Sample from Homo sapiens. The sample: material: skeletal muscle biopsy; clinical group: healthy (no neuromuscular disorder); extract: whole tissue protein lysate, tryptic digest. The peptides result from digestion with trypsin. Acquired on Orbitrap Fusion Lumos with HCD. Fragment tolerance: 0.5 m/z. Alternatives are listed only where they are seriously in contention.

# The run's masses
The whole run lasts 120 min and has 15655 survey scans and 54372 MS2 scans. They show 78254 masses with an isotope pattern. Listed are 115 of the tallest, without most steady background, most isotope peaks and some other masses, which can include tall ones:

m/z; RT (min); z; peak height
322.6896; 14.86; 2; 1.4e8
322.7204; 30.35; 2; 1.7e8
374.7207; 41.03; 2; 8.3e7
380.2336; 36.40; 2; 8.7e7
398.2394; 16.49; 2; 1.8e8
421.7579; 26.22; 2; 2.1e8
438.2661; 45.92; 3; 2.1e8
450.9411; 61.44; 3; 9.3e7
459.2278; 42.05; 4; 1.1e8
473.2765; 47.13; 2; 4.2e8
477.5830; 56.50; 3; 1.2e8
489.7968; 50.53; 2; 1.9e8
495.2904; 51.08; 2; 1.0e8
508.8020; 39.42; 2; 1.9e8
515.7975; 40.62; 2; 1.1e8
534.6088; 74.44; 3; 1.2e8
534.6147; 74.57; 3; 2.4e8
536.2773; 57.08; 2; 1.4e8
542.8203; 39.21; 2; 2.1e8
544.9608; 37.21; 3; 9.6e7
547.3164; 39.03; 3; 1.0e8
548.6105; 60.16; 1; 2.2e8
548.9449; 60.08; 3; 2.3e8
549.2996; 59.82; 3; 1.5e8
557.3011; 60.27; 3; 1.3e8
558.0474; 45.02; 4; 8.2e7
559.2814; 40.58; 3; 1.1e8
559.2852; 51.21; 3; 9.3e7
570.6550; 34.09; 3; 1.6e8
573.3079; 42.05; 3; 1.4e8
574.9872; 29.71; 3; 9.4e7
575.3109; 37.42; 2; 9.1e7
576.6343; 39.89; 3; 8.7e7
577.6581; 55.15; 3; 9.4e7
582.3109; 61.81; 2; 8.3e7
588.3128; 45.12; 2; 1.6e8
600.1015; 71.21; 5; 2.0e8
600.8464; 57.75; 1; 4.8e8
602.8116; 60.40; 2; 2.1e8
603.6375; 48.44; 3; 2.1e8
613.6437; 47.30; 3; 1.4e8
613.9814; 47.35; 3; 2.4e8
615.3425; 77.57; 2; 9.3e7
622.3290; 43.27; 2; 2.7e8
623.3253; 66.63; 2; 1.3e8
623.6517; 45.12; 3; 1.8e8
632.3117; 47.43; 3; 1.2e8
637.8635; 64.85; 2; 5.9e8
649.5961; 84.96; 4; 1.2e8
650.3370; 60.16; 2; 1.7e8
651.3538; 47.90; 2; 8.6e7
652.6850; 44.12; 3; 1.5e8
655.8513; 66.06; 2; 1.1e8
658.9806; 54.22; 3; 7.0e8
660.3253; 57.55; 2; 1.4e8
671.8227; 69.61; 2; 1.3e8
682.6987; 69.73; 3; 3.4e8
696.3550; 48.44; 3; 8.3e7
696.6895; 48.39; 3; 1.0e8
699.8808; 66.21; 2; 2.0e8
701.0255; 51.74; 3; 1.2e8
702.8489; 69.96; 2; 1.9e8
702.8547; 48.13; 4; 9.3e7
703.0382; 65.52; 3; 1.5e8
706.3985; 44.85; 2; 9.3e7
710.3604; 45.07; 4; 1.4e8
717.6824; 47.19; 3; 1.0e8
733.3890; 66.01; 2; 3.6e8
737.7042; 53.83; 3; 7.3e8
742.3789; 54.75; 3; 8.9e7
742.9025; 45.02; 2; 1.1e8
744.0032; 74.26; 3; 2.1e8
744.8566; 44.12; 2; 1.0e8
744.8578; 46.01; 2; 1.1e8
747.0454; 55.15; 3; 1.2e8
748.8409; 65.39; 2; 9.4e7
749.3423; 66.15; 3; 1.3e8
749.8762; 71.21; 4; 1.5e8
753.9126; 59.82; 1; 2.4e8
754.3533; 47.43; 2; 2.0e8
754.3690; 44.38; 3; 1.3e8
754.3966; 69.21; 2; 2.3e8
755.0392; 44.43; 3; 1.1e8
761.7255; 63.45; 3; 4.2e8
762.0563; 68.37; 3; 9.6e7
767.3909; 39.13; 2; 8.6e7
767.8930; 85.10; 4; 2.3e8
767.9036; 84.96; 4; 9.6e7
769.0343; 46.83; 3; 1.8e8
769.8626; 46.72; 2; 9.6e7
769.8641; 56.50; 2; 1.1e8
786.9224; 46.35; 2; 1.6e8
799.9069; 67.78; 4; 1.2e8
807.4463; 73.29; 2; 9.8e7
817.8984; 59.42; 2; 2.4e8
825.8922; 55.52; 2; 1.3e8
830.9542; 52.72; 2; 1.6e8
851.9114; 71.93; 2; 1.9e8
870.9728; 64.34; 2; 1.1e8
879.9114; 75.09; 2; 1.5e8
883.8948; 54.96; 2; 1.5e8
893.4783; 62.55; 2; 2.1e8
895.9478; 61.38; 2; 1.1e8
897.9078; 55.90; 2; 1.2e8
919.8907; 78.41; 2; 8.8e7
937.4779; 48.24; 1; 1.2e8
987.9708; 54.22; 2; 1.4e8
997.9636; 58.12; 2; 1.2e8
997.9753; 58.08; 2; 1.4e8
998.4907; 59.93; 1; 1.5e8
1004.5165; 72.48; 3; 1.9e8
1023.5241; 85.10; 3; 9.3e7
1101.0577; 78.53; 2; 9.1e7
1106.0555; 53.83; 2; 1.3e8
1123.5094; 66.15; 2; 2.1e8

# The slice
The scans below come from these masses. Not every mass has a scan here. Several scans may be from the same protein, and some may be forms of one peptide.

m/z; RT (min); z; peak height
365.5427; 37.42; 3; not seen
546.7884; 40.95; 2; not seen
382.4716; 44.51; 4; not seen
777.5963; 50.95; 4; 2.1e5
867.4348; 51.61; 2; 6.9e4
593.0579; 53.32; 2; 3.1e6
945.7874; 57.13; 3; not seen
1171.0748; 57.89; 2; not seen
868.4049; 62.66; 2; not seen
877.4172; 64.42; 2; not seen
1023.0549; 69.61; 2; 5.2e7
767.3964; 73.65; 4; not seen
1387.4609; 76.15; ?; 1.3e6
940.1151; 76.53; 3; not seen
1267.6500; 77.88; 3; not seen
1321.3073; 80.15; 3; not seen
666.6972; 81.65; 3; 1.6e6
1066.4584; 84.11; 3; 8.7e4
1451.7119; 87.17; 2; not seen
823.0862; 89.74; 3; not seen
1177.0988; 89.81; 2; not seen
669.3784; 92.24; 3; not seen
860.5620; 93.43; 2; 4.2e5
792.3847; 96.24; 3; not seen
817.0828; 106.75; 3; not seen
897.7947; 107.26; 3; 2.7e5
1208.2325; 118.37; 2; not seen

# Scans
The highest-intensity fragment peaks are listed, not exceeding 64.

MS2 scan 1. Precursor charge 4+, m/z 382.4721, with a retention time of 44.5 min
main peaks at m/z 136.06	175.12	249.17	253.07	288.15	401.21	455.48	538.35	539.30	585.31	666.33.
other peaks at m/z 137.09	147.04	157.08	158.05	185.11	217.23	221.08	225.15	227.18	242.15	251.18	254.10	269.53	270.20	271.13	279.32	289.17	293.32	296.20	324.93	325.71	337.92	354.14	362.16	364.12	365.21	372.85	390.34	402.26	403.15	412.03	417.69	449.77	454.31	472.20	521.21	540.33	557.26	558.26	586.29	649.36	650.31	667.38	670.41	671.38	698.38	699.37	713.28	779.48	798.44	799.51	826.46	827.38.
Putative IDs:
1. YIRPSMLQHLLR	99%
Peak assignments: 175.12 y1, 288.15 y2, 401.21 y3, 538.35 y4, 666.33 y5, 779.48 y6, 390.34 y6++, 417.69 y10+++, 157.08 y1-H2O, 649.36 y5-NH3, 249.17 a2, 455.48 y11+++ or y7++, 136.06 immonium Y, 402.26 y3 isotope, 539.30 y4 isotope, 650.31 y5-NH3 isotope, 667.38 y5 isotope

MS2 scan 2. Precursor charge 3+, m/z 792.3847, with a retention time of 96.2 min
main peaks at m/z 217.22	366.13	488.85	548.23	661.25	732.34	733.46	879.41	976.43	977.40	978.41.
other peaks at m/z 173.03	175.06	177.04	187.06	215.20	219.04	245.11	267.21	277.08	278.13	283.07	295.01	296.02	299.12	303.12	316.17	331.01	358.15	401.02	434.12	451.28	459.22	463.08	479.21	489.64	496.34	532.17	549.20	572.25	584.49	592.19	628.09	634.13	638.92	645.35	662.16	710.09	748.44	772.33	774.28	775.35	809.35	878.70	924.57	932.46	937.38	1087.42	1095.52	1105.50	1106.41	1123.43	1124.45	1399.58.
Putative IDs:
1. FFAIC[Carbamidomethyl]GLQEGFEPFAINMQR	99%
Peak assignments: 175.06 y1, 303.12 y2, 434.12 y3, 548.23 y4, 661.25 y5, 732.34 y6, 879.41 y7, 976.43 y8, 488.85 y8++, 1105.50 y9, 295.01 b2, 366.13 b3, 479.21 b4, 809.35 b7, 937.38 b8, 1123.43 b10, 1399.58 b12, 1087.42 y9-H2O, 277.08 b2-H2O, 451.28 a4, 775.35 y13-NH3++ or y13-H2O++, 549.20 y4 isotope, 662.16 y5 isotope, 977.40 y8 isotope, 1124.45 b10 isotope

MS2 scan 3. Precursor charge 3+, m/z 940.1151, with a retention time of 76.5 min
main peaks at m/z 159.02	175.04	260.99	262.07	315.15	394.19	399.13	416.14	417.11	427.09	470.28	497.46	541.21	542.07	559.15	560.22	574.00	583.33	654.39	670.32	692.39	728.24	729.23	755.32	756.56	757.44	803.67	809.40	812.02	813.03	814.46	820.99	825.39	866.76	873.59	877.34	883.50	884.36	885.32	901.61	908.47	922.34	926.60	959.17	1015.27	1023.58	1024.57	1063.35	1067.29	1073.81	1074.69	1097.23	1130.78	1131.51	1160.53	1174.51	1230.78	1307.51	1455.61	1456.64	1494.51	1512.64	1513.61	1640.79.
Putative IDs:
1. [Gln->pyro-Glu]-QVFNSLTEYIQGPC[Carbamidomethyl]TGNQQSLAHSR	99%
Peak assignments: 175.04 y1, 262.07 y2, 399.13 y3, 470.28 y4, 583.33 y5, 670.32 y6, 926.60 y8, 1455.61 y13, 728.24 y13++, 1512.64 y14, 756.56 y14++, 1640.79 y15, 820.99 y15++, 877.34 y16++, 959.17 y17++, 1023.58 y18++, 1073.81 y19++, 1130.78 y20++, 1174.51 y21++, 1230.78 y22++, 559.15 b5, 908.47 y8-H2O, 541.21 b5-H2O, 755.32 b7-H2O, 884.36 b8-H2O, 1160.53 b10-H2O, 542.07 b5-H2O isotope, 1456.64 y13 isotope, 1513.61 y14 isotope

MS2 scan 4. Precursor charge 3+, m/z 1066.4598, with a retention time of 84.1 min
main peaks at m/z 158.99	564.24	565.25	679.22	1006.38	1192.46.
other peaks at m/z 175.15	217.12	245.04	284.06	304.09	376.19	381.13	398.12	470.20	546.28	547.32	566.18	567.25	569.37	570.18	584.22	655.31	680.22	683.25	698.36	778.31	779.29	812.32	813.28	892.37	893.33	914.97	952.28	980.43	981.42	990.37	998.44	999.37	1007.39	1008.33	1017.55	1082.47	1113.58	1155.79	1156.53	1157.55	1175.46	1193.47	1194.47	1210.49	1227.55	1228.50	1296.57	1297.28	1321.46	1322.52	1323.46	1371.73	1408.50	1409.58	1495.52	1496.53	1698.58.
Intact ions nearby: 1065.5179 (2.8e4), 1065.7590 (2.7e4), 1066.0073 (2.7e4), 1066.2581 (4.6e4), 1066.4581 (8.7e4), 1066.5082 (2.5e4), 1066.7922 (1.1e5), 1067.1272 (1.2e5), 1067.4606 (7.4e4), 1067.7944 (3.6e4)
Putative IDs:
1. NPWGEVEWTGAWSDSSSEWNNVDPYER	99%
Peak assignments: 175.15 y1, 304.09 y2, 564.24 y4, 679.22 y5, 778.31 y6, 892.37 y7, 1006.38 y8, 1192.46 y9, 1321.46 y10, 1408.50 y11, 1495.52 y12, 398.12 b3, 584.22 b5, 683.25 b6, 812.32 b7, 998.44 b8, 1156.53 b10, 1227.55 b11, 546.28 y4-H2O, 1175.46 y9-NH3, 381.13 b3-NH3, 980.43 b8-H2O, 981.42 b8-NH3, 1082.47 b9-NH3, 655.31 a6, 158.99 immonium W, 565.25 y4 isotope, 680.22 y5 isotope, 779.29 y6 isotope, 893.33 y7 isotope, 999.37 b8 isotope, 1007.39 y8 isotope, 1157.55 b10 isotope, 1228.50 b11 isotope, 1322.52 y10 isotope, 1409.58 y11 isotope, 1496.53 y12 isotope

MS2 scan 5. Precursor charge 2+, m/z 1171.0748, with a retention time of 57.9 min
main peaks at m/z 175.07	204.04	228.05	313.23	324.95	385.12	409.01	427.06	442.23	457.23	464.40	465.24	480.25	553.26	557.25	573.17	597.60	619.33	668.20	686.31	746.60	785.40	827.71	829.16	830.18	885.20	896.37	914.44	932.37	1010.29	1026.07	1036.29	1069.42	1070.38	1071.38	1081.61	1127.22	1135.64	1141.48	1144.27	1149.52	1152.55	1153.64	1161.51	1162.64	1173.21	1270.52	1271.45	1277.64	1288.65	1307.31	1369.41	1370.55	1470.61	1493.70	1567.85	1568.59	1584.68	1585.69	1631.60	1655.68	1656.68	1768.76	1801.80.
Putative IDs:
1. ALQEMLANTVEAGVESSQGGGHR	90%
Peak assignments: 175.07 y1, 785.40 y8, 914.44 y9, 1070.38 y11, 1141.48 y12, 1270.52 y13, 1369.41 y14, 1470.61 y15, 1584.68 y16, 1655.68 y17, 1768.76 y18, 885.20 y18++, 1135.64 y22++, 313.23 b3, 442.23 b4, 573.17 b5, 686.31 b6, 465.24 y5-H2O, 668.20 b6-H2O, 1071.38 y11 isotope, 1271.45 y13 isotope, 1370.55 y14 isotope, 1585.69 y16 isotope, 1656.68 y17 isotope

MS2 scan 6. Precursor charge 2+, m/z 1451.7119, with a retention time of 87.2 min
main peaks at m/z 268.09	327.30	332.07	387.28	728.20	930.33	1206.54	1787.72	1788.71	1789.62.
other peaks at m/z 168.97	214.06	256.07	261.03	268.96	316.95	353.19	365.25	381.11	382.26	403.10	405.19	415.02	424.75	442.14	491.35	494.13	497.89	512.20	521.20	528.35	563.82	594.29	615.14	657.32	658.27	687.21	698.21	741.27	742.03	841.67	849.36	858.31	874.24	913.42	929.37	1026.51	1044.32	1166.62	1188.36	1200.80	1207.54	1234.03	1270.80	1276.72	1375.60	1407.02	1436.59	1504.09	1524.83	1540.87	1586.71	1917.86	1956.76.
Putative IDs:
1. LAAAMPVAFLEPQLNEYNAC[Carbamidomethyl]SVYTTK as its M+1 isotope	30%
2. LAAAMPVAFLEPQLNEYN[Deamidated]AC[Carbamidomethyl]SVYTTK	25%
3. LAAAMPVAFLEPQLN[Deamidated]EYNAC[Carbamidomethyl]SVYTTK	20%
4. LAAAMPVAFLEPQ[Deamidated]LNEYNAC[Carbamidomethyl]SVYTTK	10%
Either deamidation, or the instrument picked a heavier isotope.
Peak assignments (best match): 512.20 y4, 698.21 y6, 858.31 y7, 929.37 y8, 1206.54 y10, 1787.72 y15, 256.07 b3, 327.30 b4, 332.07 y3-NH3, 494.13 y4-H2O, 594.29 y5-NH3, 1207.54 y10 isotope

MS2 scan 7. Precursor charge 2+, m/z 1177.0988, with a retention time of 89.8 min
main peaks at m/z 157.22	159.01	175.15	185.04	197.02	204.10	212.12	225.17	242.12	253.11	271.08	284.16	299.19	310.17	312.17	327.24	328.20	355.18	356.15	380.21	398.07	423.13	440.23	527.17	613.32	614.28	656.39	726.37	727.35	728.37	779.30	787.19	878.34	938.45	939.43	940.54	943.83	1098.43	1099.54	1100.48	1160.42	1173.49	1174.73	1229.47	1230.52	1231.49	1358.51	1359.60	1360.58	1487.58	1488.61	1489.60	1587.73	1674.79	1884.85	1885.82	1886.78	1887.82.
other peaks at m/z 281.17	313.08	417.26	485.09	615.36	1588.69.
Putative IDs: not identified

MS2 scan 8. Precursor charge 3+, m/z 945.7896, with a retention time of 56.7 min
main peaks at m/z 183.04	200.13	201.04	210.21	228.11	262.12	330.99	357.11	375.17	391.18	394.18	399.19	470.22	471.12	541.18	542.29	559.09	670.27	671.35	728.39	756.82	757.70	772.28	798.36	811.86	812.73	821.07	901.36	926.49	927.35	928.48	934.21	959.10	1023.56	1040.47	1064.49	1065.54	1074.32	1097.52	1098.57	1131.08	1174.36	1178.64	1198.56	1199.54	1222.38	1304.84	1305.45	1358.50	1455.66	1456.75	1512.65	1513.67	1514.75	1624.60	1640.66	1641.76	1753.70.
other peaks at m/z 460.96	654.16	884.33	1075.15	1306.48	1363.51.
Relative to scan 3, the neutral mass is about 17.02 Da heavier. Recurring here: that scan's y13, y13++, y14, y14++, y15, y15++, y17++ and y18++.
Putative IDs:
1. QVFNSLTEYIQGPC[Carbamidomethyl]TGNQQSLAHSR	99%
Peak assignments: 262.12 y2, 399.19 y3, 470.22 y4, 670.27 y6, 798.36 y7, 926.49 y8, 1040.47 y9, 1097.52 y10, 1198.56 y11, 1358.50 y12, 1455.66 y13, 728.39 y13++, 1512.65 y14, 756.82 y14++, 1640.66 y15, 821.07 y15++, 1753.70 y16, 959.10 y17++, 1023.56 y18++, 1074.32 y19++, 1304.84 y23++, 228.11 b2, 375.17 b3, 811.86 y15-H2O++, 357.11 b3-H2O, 671.35 b6-H2O, 772.28 b7-H2O, 901.36 b8-H2O, 1064.49 b9-H2O, 1178.64 b10-NH3, 200.13 a2, 471.12 y4 isotope, 1098.57 y10 isotope, 1456.75 y13 isotope, 1513.67 y14 isotope, 1641.76 y15 isotope

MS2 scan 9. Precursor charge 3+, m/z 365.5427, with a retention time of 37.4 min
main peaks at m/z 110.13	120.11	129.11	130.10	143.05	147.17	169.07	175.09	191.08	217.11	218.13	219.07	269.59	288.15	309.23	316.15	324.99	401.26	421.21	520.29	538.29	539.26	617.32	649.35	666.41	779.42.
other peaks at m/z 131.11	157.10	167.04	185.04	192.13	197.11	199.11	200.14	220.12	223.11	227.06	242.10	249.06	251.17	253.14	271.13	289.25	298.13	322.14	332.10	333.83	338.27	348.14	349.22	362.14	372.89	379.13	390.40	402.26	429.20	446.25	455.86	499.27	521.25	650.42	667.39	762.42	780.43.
Against scan 1, the neutral mass is about 432.25 Da lighter. The peaks in common include scan 1's y1, y2, y3, y4, y5, y6 and y6++.
Putative IDs:
1. PSMLQHLLR	99%
Peak assignments: 175.09 y1, 288.15 y2, 401.26 y3, 538.29 y4, 269.59 y4++, 666.41 y5, 333.83 y5++, 779.42 y6, 390.40 y6++, 455.86 y7++, 499.27 y8++, 185.04 b2, 316.15 b3, 429.20 b4, 348.14 b6++, 271.13 y2-NH3, 649.35 y5-NH3, 762.42 y6-NH3, 167.04 b2-H2O, 298.13 b3-H2O, 157.10 a2 or y1-H2O, 110.13 immonium H, 402.26 y3 isotope, 650.42 y5-NH3 isotope, 667.39 y5 isotope, 780.43 y6 isotope

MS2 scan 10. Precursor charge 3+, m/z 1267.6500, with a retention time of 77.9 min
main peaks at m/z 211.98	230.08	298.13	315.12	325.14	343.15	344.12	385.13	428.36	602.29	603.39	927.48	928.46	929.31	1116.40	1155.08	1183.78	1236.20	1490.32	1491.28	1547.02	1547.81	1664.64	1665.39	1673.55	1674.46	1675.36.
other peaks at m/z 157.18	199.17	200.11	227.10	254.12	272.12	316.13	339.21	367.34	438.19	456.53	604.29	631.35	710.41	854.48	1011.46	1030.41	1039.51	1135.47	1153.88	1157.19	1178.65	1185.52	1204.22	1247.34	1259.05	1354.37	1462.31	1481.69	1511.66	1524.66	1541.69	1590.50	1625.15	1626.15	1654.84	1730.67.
Putative IDs:
1. ASAILPGVLGSETLSN[Deamidated]EVFQESEEEKQPEVPSSLAK	40%
2. ASAILPGVLGSETLSNEVFQ[Deamidated]ESEEEKQPEVPSSLAK	25%
3. ASAILPGVLGSETLSNEVFQESEEEKQPEVPSSLAK as its M+1 isotope	10%
4. ASAILPGVLGSETLSNEVFQESEEEKQ[Deamidated]PEVPSSLAK	5%
Peak assignments (best match): 602.29 y6, 927.48 y9, 1183.78 y11, 1490.32 y27++, 1547.02 y28++, 1625.15 y30++, 1673.55 y31++, 1153.88 y32+++, 230.08 b3, 343.15 b4, 1511.66 b16, 1116.40 b22++, 200.11 y2-H2O, 211.98 b3-H2O, 325.14 b4-H2O, 438.19 b5-H2O, 1178.65 b13-H2O, 1236.20 b24-H2O++, 1541.69 b29-H2O++, 315.12 a4, 603.39 y6 isotope

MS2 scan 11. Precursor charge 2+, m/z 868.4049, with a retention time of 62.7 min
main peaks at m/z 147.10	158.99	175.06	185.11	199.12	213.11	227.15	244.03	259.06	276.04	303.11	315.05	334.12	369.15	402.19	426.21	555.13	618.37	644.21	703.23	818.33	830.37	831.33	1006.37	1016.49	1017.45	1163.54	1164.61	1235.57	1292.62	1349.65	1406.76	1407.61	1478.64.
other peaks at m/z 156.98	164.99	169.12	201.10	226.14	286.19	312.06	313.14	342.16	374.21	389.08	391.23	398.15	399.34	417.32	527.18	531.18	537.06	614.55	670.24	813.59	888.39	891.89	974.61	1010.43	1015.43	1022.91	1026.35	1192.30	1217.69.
Putative IDs:
1. EEAGGEFWGELEVQR	99%
Peak assignments: 175.06 y1, 303.11 y2, 402.19 y3, 531.18 y4, 644.21 y5, 830.37 y7, 1016.49 y8, 1163.54 y9, 1292.62 y10, 1349.65 y11, 1406.76 y12, 259.06 b2, 156.98 y1-H2O, 286.19 y2-NH3, 312.06 b3-H2O, 369.15 b4-H2O, 426.21 b5-H2O, 555.13 b6-H2O, 888.39 b8-H2O, 158.99 immonium W, 831.33 y7 isotope, 1017.45 y8 isotope, 1164.61 y9 isotope, 1407.61 y12 isotope

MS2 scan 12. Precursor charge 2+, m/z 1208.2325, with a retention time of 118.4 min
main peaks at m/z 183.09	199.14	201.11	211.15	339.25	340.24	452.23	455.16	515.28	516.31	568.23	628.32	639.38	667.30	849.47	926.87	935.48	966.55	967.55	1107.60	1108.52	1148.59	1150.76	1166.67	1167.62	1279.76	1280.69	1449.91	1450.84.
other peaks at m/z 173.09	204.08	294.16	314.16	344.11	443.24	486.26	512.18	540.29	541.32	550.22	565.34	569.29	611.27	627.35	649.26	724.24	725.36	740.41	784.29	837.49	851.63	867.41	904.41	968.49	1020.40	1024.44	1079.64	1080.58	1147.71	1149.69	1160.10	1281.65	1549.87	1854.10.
Putative IDs:
1. SLVPLEDLVGIISLPLQIPTLGK	99%
Peak assignments: 204.08 y2, 515.28 y5, 628.32 y6, 1079.64 y10, 1166.67 y11, 1279.76 y12, 1449.91 y14, 201.11 b2, 639.38 b6, 867.41 b8, 1148.59 y11-H2O, 183.09 b2-H2O, 849.47 b8-H2O, 173.09 a2, 611.27 a6 or y6-NH3, 966.55 y9 or b9, 516.31 y5 isotope, 1080.58 y10 isotope, 1167.62 y11 isotope, 1280.69 y12 isotope, 1450.84 y14 isotope

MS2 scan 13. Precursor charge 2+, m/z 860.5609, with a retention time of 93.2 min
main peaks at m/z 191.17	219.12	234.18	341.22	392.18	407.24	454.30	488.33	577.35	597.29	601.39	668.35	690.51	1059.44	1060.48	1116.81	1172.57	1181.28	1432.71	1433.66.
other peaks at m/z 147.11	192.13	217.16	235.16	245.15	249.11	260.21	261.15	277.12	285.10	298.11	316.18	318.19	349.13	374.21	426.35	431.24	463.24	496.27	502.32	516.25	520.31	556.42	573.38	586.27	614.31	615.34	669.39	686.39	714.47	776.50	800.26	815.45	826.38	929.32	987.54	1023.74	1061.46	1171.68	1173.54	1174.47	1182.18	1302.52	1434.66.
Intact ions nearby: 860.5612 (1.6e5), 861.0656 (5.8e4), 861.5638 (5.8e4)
Putative IDs: unknown

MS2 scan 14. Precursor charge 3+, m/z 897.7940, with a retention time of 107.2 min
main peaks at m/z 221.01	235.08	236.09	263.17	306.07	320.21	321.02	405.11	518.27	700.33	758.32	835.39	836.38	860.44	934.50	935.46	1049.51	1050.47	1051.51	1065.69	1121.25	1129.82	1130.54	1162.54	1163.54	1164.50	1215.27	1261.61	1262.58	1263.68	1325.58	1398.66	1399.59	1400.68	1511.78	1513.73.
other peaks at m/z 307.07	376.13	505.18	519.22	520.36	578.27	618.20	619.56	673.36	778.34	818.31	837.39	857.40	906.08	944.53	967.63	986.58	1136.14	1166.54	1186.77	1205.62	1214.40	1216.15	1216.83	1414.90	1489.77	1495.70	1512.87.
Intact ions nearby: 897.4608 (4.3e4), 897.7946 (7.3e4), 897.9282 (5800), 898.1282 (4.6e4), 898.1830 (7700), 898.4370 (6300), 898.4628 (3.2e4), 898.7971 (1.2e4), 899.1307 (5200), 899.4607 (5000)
Putative IDs:
1. VYGIEN[Deamidated]QDFLLHVLDVGFLPDMR	35%
2. VYGIENQ[Deamidated]DFLLHVLDVGFLPDMR	20%
3. VYGIENQDFLLHVLDVGFLPDMR as its M+1 isotope	15%
Peak assignments (best match): 306.07 y2, 518.27 y4, 778.34 y6, 835.39 y7, 934.50 y8, 1049.51 y9, 1162.54 y10, 1261.61 y11, 1398.66 y12, 700.33 y12++, 1511.78 y13, 1065.69 y18++, 1129.82 y19++, 1186.77 y20++, 1215.27 y21++, 263.17 b2, 320.21 b3, 1136.14 b20++, 235.08 a2, 519.22 y4 isotope, 836.38 y7 isotope, 935.46 y8 isotope, 1262.58 y11 isotope, 1512.87 y13 isotope

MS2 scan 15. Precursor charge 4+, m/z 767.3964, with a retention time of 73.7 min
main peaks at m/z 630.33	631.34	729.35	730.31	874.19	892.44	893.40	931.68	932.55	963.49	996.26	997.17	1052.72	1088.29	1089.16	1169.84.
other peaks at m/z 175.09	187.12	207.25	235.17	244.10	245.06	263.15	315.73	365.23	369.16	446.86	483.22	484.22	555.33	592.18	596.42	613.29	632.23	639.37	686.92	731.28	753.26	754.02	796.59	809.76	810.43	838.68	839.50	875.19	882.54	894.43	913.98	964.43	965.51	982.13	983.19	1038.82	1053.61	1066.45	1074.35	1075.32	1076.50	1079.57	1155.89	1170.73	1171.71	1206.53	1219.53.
Putative IDs:
1. VGWARPELRPDVELGADELAYVFNGHR	99%
Peak assignments: 175.09 y1, 369.16 y3, 483.22 y4, 630.33 y5, 315.73 y5++, 729.35 y6, 365.23 y6++, 892.44 y7, 963.49 y8, 838.68 b15++, 874.19 b16++, 931.68 b17++, 996.26 b18++, 1052.72 b19++, 1088.29 b20++, 1169.84 b21++, 613.29 y5-NH3, 484.22 y4 isotope, 730.31 y6 isotope, 964.43 y8 isotope

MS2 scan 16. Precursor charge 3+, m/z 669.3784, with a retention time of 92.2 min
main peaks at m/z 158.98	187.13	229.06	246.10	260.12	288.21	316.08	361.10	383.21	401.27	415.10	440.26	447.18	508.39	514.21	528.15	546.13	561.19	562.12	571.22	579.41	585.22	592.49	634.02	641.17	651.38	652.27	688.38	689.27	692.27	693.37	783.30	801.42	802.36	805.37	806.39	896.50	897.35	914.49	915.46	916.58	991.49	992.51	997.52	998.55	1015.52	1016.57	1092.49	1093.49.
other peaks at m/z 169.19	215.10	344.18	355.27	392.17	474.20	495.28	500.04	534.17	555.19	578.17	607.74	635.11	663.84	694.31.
Putative IDs:
1. KPNPPPGLLTWLMSIDVK	99%
Peak assignments: 246.10 y2, 361.10 y3, 474.20 y4, 561.19 y5, 692.27 y6, 805.37 y7, 991.49 y8, 1092.49 y9, 534.17 b5, 316.08 b6++, 801.42 b8, 401.27 b8++, 914.49 b9, 1015.52 b10, 508.39 b10++, 229.06 y2-NH3, 783.30 b8-H2O, 592.49 b11-H2O++, 688.38 y12++ or b7, 158.98 immonium W, 562.12 y5 isotope, 693.37 y6 isotope, 802.36 b8 isotope, 806.39 y7 isotope, 992.51 y8 isotope, 1016.57 b10 isotope

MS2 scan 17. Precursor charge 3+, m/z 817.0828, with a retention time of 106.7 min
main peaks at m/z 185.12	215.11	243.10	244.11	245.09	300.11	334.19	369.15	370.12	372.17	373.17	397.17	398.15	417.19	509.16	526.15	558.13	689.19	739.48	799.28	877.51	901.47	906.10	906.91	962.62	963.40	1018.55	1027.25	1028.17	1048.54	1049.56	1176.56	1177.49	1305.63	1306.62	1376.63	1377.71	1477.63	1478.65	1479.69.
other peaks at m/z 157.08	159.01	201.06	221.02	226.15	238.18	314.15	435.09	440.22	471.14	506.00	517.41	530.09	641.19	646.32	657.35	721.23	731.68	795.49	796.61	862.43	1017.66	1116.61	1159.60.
Putative IDs:
1. ETAIE[Dehydrated]LGYLTAEQFDEWVKPK	50%
2. ET[Dehydrated]AIELGYLTAEQFDEWVKPK	20%
3. E[Dehydrated]TAIELGYLTAEQFDEWVKPK	15%
Same sequence; the site is what is uncertain.
Peak assignments (best match): 244.11 y2, 372.17 y3, 471.14 y4, 657.35 y5, 901.47 y7, 1048.54 y8, 1176.56 y9, 1305.63 y10, 1376.63 y11, 689.19 y11++, 1477.63 y12, 739.48 y12++, 877.51 y14++, 906.10 y15++, 962.62 y16++, 526.15 b5, 226.15 y2-H2O, 397.17 b4-H2O, 159.01 immonium W, 398.15 b4-H2O isotope, 1049.56 y8 isotope, 1177.49 y9 isotope, 1306.62 y10 isotope, 1377.71 y11 isotope, 1478.65 y12 isotope

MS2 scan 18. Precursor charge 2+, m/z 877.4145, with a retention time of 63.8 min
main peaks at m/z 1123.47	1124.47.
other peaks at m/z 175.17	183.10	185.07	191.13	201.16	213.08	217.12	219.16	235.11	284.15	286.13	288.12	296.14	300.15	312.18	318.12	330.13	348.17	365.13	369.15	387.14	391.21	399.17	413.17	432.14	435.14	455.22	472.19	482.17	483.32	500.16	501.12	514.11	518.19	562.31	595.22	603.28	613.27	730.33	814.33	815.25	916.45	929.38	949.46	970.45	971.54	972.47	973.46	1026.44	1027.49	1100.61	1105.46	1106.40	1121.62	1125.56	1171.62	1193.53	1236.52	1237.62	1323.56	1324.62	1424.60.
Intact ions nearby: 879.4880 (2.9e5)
Putative IDs:
1. ISETSLPPDMYECLR	99%
Peak assignments: 175.17 y1, 288.12 y2, 391.21 y3, 814.33 y6, 929.38 y7, 1026.44 y8, 1123.47 y9, 562.31 y9++, 1236.52 y10, 1323.56 y11, 1424.60 y12, 201.16 b2, 330.13 b3, 518.19 b5, 1105.46 y9-H2O, 1106.40 y9-NH3, 183.10 b2-H2O, 312.18 b3-H2O, 413.17 b4-H2O, 500.16 b5-H2O, 613.27 b6-H2O, 603.28 a6, 501.12 b5-H2O isotope, 815.25 y6 isotope, 1027.49 y8 isotope, 1124.47 y9 isotope, 1237.62 y10 isotope, 1324.62 y11 isotope

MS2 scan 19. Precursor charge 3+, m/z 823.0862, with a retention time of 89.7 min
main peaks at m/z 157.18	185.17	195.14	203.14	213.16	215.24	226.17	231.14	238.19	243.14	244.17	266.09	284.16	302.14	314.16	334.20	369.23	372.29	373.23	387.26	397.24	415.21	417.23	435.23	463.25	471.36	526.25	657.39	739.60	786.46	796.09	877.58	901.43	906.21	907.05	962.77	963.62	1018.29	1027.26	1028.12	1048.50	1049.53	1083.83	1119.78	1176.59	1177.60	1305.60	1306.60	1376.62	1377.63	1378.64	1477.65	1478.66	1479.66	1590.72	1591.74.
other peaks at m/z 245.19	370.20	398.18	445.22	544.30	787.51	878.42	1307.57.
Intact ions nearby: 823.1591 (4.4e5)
Putative IDs:
1. ETAIELGYLTAEQFDEWVKPK	99%
Peak assignments: 244.17 y2, 372.29 y3, 471.36 y4, 657.39 y5, 786.46 y6, 901.43 y7, 1048.50 y8, 1176.59 y9, 1305.60 y10, 1376.62 y11, 1477.65 y12, 739.60 y12++, 1590.72 y13, 796.09 y13++, 877.58 y14++, 962.77 y16++, 1027.26 y17++, 1083.83 y18++, 231.14 b2, 302.14 b3, 415.21 b4, 544.30 b5, 226.17 y2-H2O, 526.25 b5-H2O, 203.14 a2, 906.21 y15++ or b16++, 373.23 y3 isotope, 1049.53 y8 isotope, 1177.60 y9 isotope, 1306.60 y10 isotope, 1377.63 y11 isotope, 1478.66 y12 isotope, 1591.74 y13 isotope

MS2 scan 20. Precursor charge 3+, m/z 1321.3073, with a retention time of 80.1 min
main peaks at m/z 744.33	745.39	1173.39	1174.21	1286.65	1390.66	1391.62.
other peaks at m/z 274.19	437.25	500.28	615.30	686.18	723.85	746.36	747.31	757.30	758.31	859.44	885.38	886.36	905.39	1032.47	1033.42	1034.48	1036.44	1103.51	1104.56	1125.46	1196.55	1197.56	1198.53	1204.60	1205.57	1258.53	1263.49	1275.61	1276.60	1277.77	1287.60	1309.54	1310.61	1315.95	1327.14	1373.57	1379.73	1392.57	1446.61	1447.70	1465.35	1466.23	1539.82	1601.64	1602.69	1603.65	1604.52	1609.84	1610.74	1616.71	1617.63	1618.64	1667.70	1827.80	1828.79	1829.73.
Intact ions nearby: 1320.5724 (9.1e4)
Putative IDs: no confident match

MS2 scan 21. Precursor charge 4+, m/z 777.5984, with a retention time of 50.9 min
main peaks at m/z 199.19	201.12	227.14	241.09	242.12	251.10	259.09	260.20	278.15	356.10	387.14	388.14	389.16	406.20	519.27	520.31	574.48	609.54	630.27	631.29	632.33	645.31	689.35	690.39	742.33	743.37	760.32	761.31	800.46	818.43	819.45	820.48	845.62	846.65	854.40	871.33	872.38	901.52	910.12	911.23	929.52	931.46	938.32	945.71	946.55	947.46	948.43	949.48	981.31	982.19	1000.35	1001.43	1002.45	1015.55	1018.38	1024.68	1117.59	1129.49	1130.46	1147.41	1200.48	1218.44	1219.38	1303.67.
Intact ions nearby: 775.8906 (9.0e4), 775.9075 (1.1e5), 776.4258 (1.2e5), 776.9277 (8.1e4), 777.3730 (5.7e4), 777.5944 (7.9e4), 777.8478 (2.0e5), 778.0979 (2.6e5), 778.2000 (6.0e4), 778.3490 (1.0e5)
Putative IDs:
1. EDEEKEEEEAAEGEKEEGLEEGLLQMK	98%
Peak assignments: 278.15 y2, 406.20 y3, 519.27 y4, 632.33 y5, 689.35 y6, 818.43 y7, 947.46 y8, 1117.59 y10, 845.62 y15++, 910.12 y16++, 945.71 y17++, 981.31 y18++, 760.32 b6, 1018.38 b8, 1147.41 b9, 574.48 b9++, 1218.44 b10, 645.31 b11++, 931.46 b16++, 1024.68 b18++, 388.14 y3-H2O, 389.16 y3-NH3, 800.46 y7-H2O, 929.52 y8-H2O, 227.14 b2-H2O, 356.10 b3-H2O, 742.33 b6-H2O, 871.33 b7-H2O, 1000.35 b8-H2O, 1129.49 b9-H2O, 1130.46 b9-NH3, 1200.48 b10-H2O, 1015.55 b18-H2O++, 743.37 y13-H2O++ or b6-NH3, 520.31 y4 isotope, 690.39 y6 isotope, 761.31 b6 isotope, 819.45 y7 isotope, 948.43 y8 isotope, 1219.38 b10 isotope

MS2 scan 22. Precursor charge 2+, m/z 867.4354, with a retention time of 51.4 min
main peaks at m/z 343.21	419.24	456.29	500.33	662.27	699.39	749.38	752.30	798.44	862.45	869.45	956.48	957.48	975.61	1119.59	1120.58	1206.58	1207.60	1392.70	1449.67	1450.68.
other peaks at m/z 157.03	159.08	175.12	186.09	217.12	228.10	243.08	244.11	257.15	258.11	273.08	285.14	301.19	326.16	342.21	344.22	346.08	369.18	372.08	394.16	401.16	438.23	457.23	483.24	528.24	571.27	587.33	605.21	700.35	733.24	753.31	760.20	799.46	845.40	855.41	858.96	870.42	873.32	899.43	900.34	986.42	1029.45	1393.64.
Putative IDs:
1. VGQGWSYSAVQDIPAR	99%
Peak assignments: 175.12 y1, 343.21 y3, 456.29 y4, 571.27 y5, 699.39 y6, 798.44 y7, 869.45 y8, 956.48 y9, 1119.59 y10, 1206.58 y11, 1392.70 y12, 1449.67 y13, 285.14 b3, 342.21 b4, 528.24 b5, 228.10 y2-H2O, 326.16 y3-NH3, 438.23 y4-H2O, 760.20 b7-H2O, 257.15 a3, 500.33 a5, 587.33 a6, 159.08 immonium W, 457.23 y4 isotope, 700.35 y6 isotope, 799.46 y7 isotope, 870.42 y8 isotope, 957.48 y9 isotope, 1120.58 y10 isotope, 1207.60 y11 isotope, 1393.64 y12 isotope, 1450.68 y13 isotope

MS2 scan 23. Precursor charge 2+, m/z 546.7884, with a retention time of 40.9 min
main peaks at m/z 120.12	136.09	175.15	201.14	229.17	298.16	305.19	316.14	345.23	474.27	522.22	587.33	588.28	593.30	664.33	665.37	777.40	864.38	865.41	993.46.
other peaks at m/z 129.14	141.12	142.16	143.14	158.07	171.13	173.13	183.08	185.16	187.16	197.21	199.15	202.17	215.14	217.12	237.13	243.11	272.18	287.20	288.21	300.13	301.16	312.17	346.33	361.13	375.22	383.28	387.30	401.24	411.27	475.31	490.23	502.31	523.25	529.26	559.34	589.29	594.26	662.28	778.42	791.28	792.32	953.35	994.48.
Putative IDs:
1. VESLAAFAER	99%
Peak assignments: 175.15 y1, 375.22 y3, 522.22 y4, 593.30 y5, 664.33 y6, 777.40 y7, 864.38 y8, 993.46 y9, 229.17 b2, 316.14 b3, 158.07 y1-NH3, 287.20 y2-NH3, 298.16 b3-H2O, 411.27 b4-H2O, 201.14 a2, 401.24 a4, 288.21 a3 or y5-H2O++, 120.12 immonium F, 523.25 y4 isotope, 594.26 y5 isotope, 665.37 y6 isotope, 778.42 y7 isotope, 865.41 y8 isotope, 994.48 y9 isotope

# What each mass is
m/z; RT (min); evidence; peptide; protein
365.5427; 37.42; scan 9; PSMLQHLLR; RYR1
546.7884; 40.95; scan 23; VESLAAFAER; RYR1
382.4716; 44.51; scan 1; YIRPSMLQHLLR; RYR1
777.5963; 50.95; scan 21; EDEEKEEEEAAEGEKEEGLEEGLLQMK; RYR1
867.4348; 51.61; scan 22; VGQGWSYSAVQDIPAR; RYR1
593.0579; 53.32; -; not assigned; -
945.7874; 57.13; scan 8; QVFNSLTEYIQGPC[Carbamidomethyl]TGNQQSLAHSR; RYR1
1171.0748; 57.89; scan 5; ALQEMLANTVEAGVESSQGGGHR; RYR1
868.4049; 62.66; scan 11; EEAGGEFWGELEVQR; RYR1
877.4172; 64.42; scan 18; ISETSLPPDMYECLR; LUM
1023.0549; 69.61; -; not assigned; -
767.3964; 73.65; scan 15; VGWARPELRPDVELGADELAYVFNGHR; RYR1
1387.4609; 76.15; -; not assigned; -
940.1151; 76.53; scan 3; [Gln->pyro-Glu]-QVFNSLTEYIQGPC[Carbamidomethyl]TGNQQSLAHSR; RYR1
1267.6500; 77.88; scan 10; ASAILPGVLGSETLSN[Deamidated]EVFQESEEEKQPEVPSSLAK (only a guess); NIBAN1, if the peptide is right
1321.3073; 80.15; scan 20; not assigned; -
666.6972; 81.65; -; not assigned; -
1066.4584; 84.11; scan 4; NPWGEVEWTGAWSDSSSEWNNVDPYER; CAPN1
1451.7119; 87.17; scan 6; LAAAMPVAFLEPQLNEYNAC[Carbamidomethyl]SVYTTK as its M+1 isotope (uncertain); RYR1
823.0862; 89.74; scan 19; ETAIELGYLTAEQFDEWVKPK; FH
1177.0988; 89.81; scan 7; not assigned; -
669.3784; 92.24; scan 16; KPNPPPGLLTWLMSIDVK; RYR1
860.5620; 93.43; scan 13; not assigned; -
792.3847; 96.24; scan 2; FFAIC[Carbamidomethyl]GLQEGFEPFAINMQR; RYR1
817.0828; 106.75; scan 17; ETAIE[Dehydrated]LGYLTAEQFDEWVKPK (site uncertain); FH
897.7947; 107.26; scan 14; VYGIEN[Deamidated]QDFLLHVLDVGFLPDMR (only a guess); RYR1, if the peptide is right
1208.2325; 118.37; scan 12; SLVPLEDLVGIISLPLQIPTLGK; RYR1

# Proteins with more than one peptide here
- Scans 1, 2, 3, 5, 6, 8, 9, 11, 12, 15, 16, 21, 22 and 23: 13 peptides of Ryanodine receptor 1 (RYR1, P21817). These scans cover residues 76-98, 1000-1015, 1101-1127, 1212-1231, 1904-1930, 1955-1964, 2459-2481, 2613-2624, 3197-3222, 3959-3983, 4535-4549 and 4758-4775 of its 5038 residues. Scan 14 may belong here too.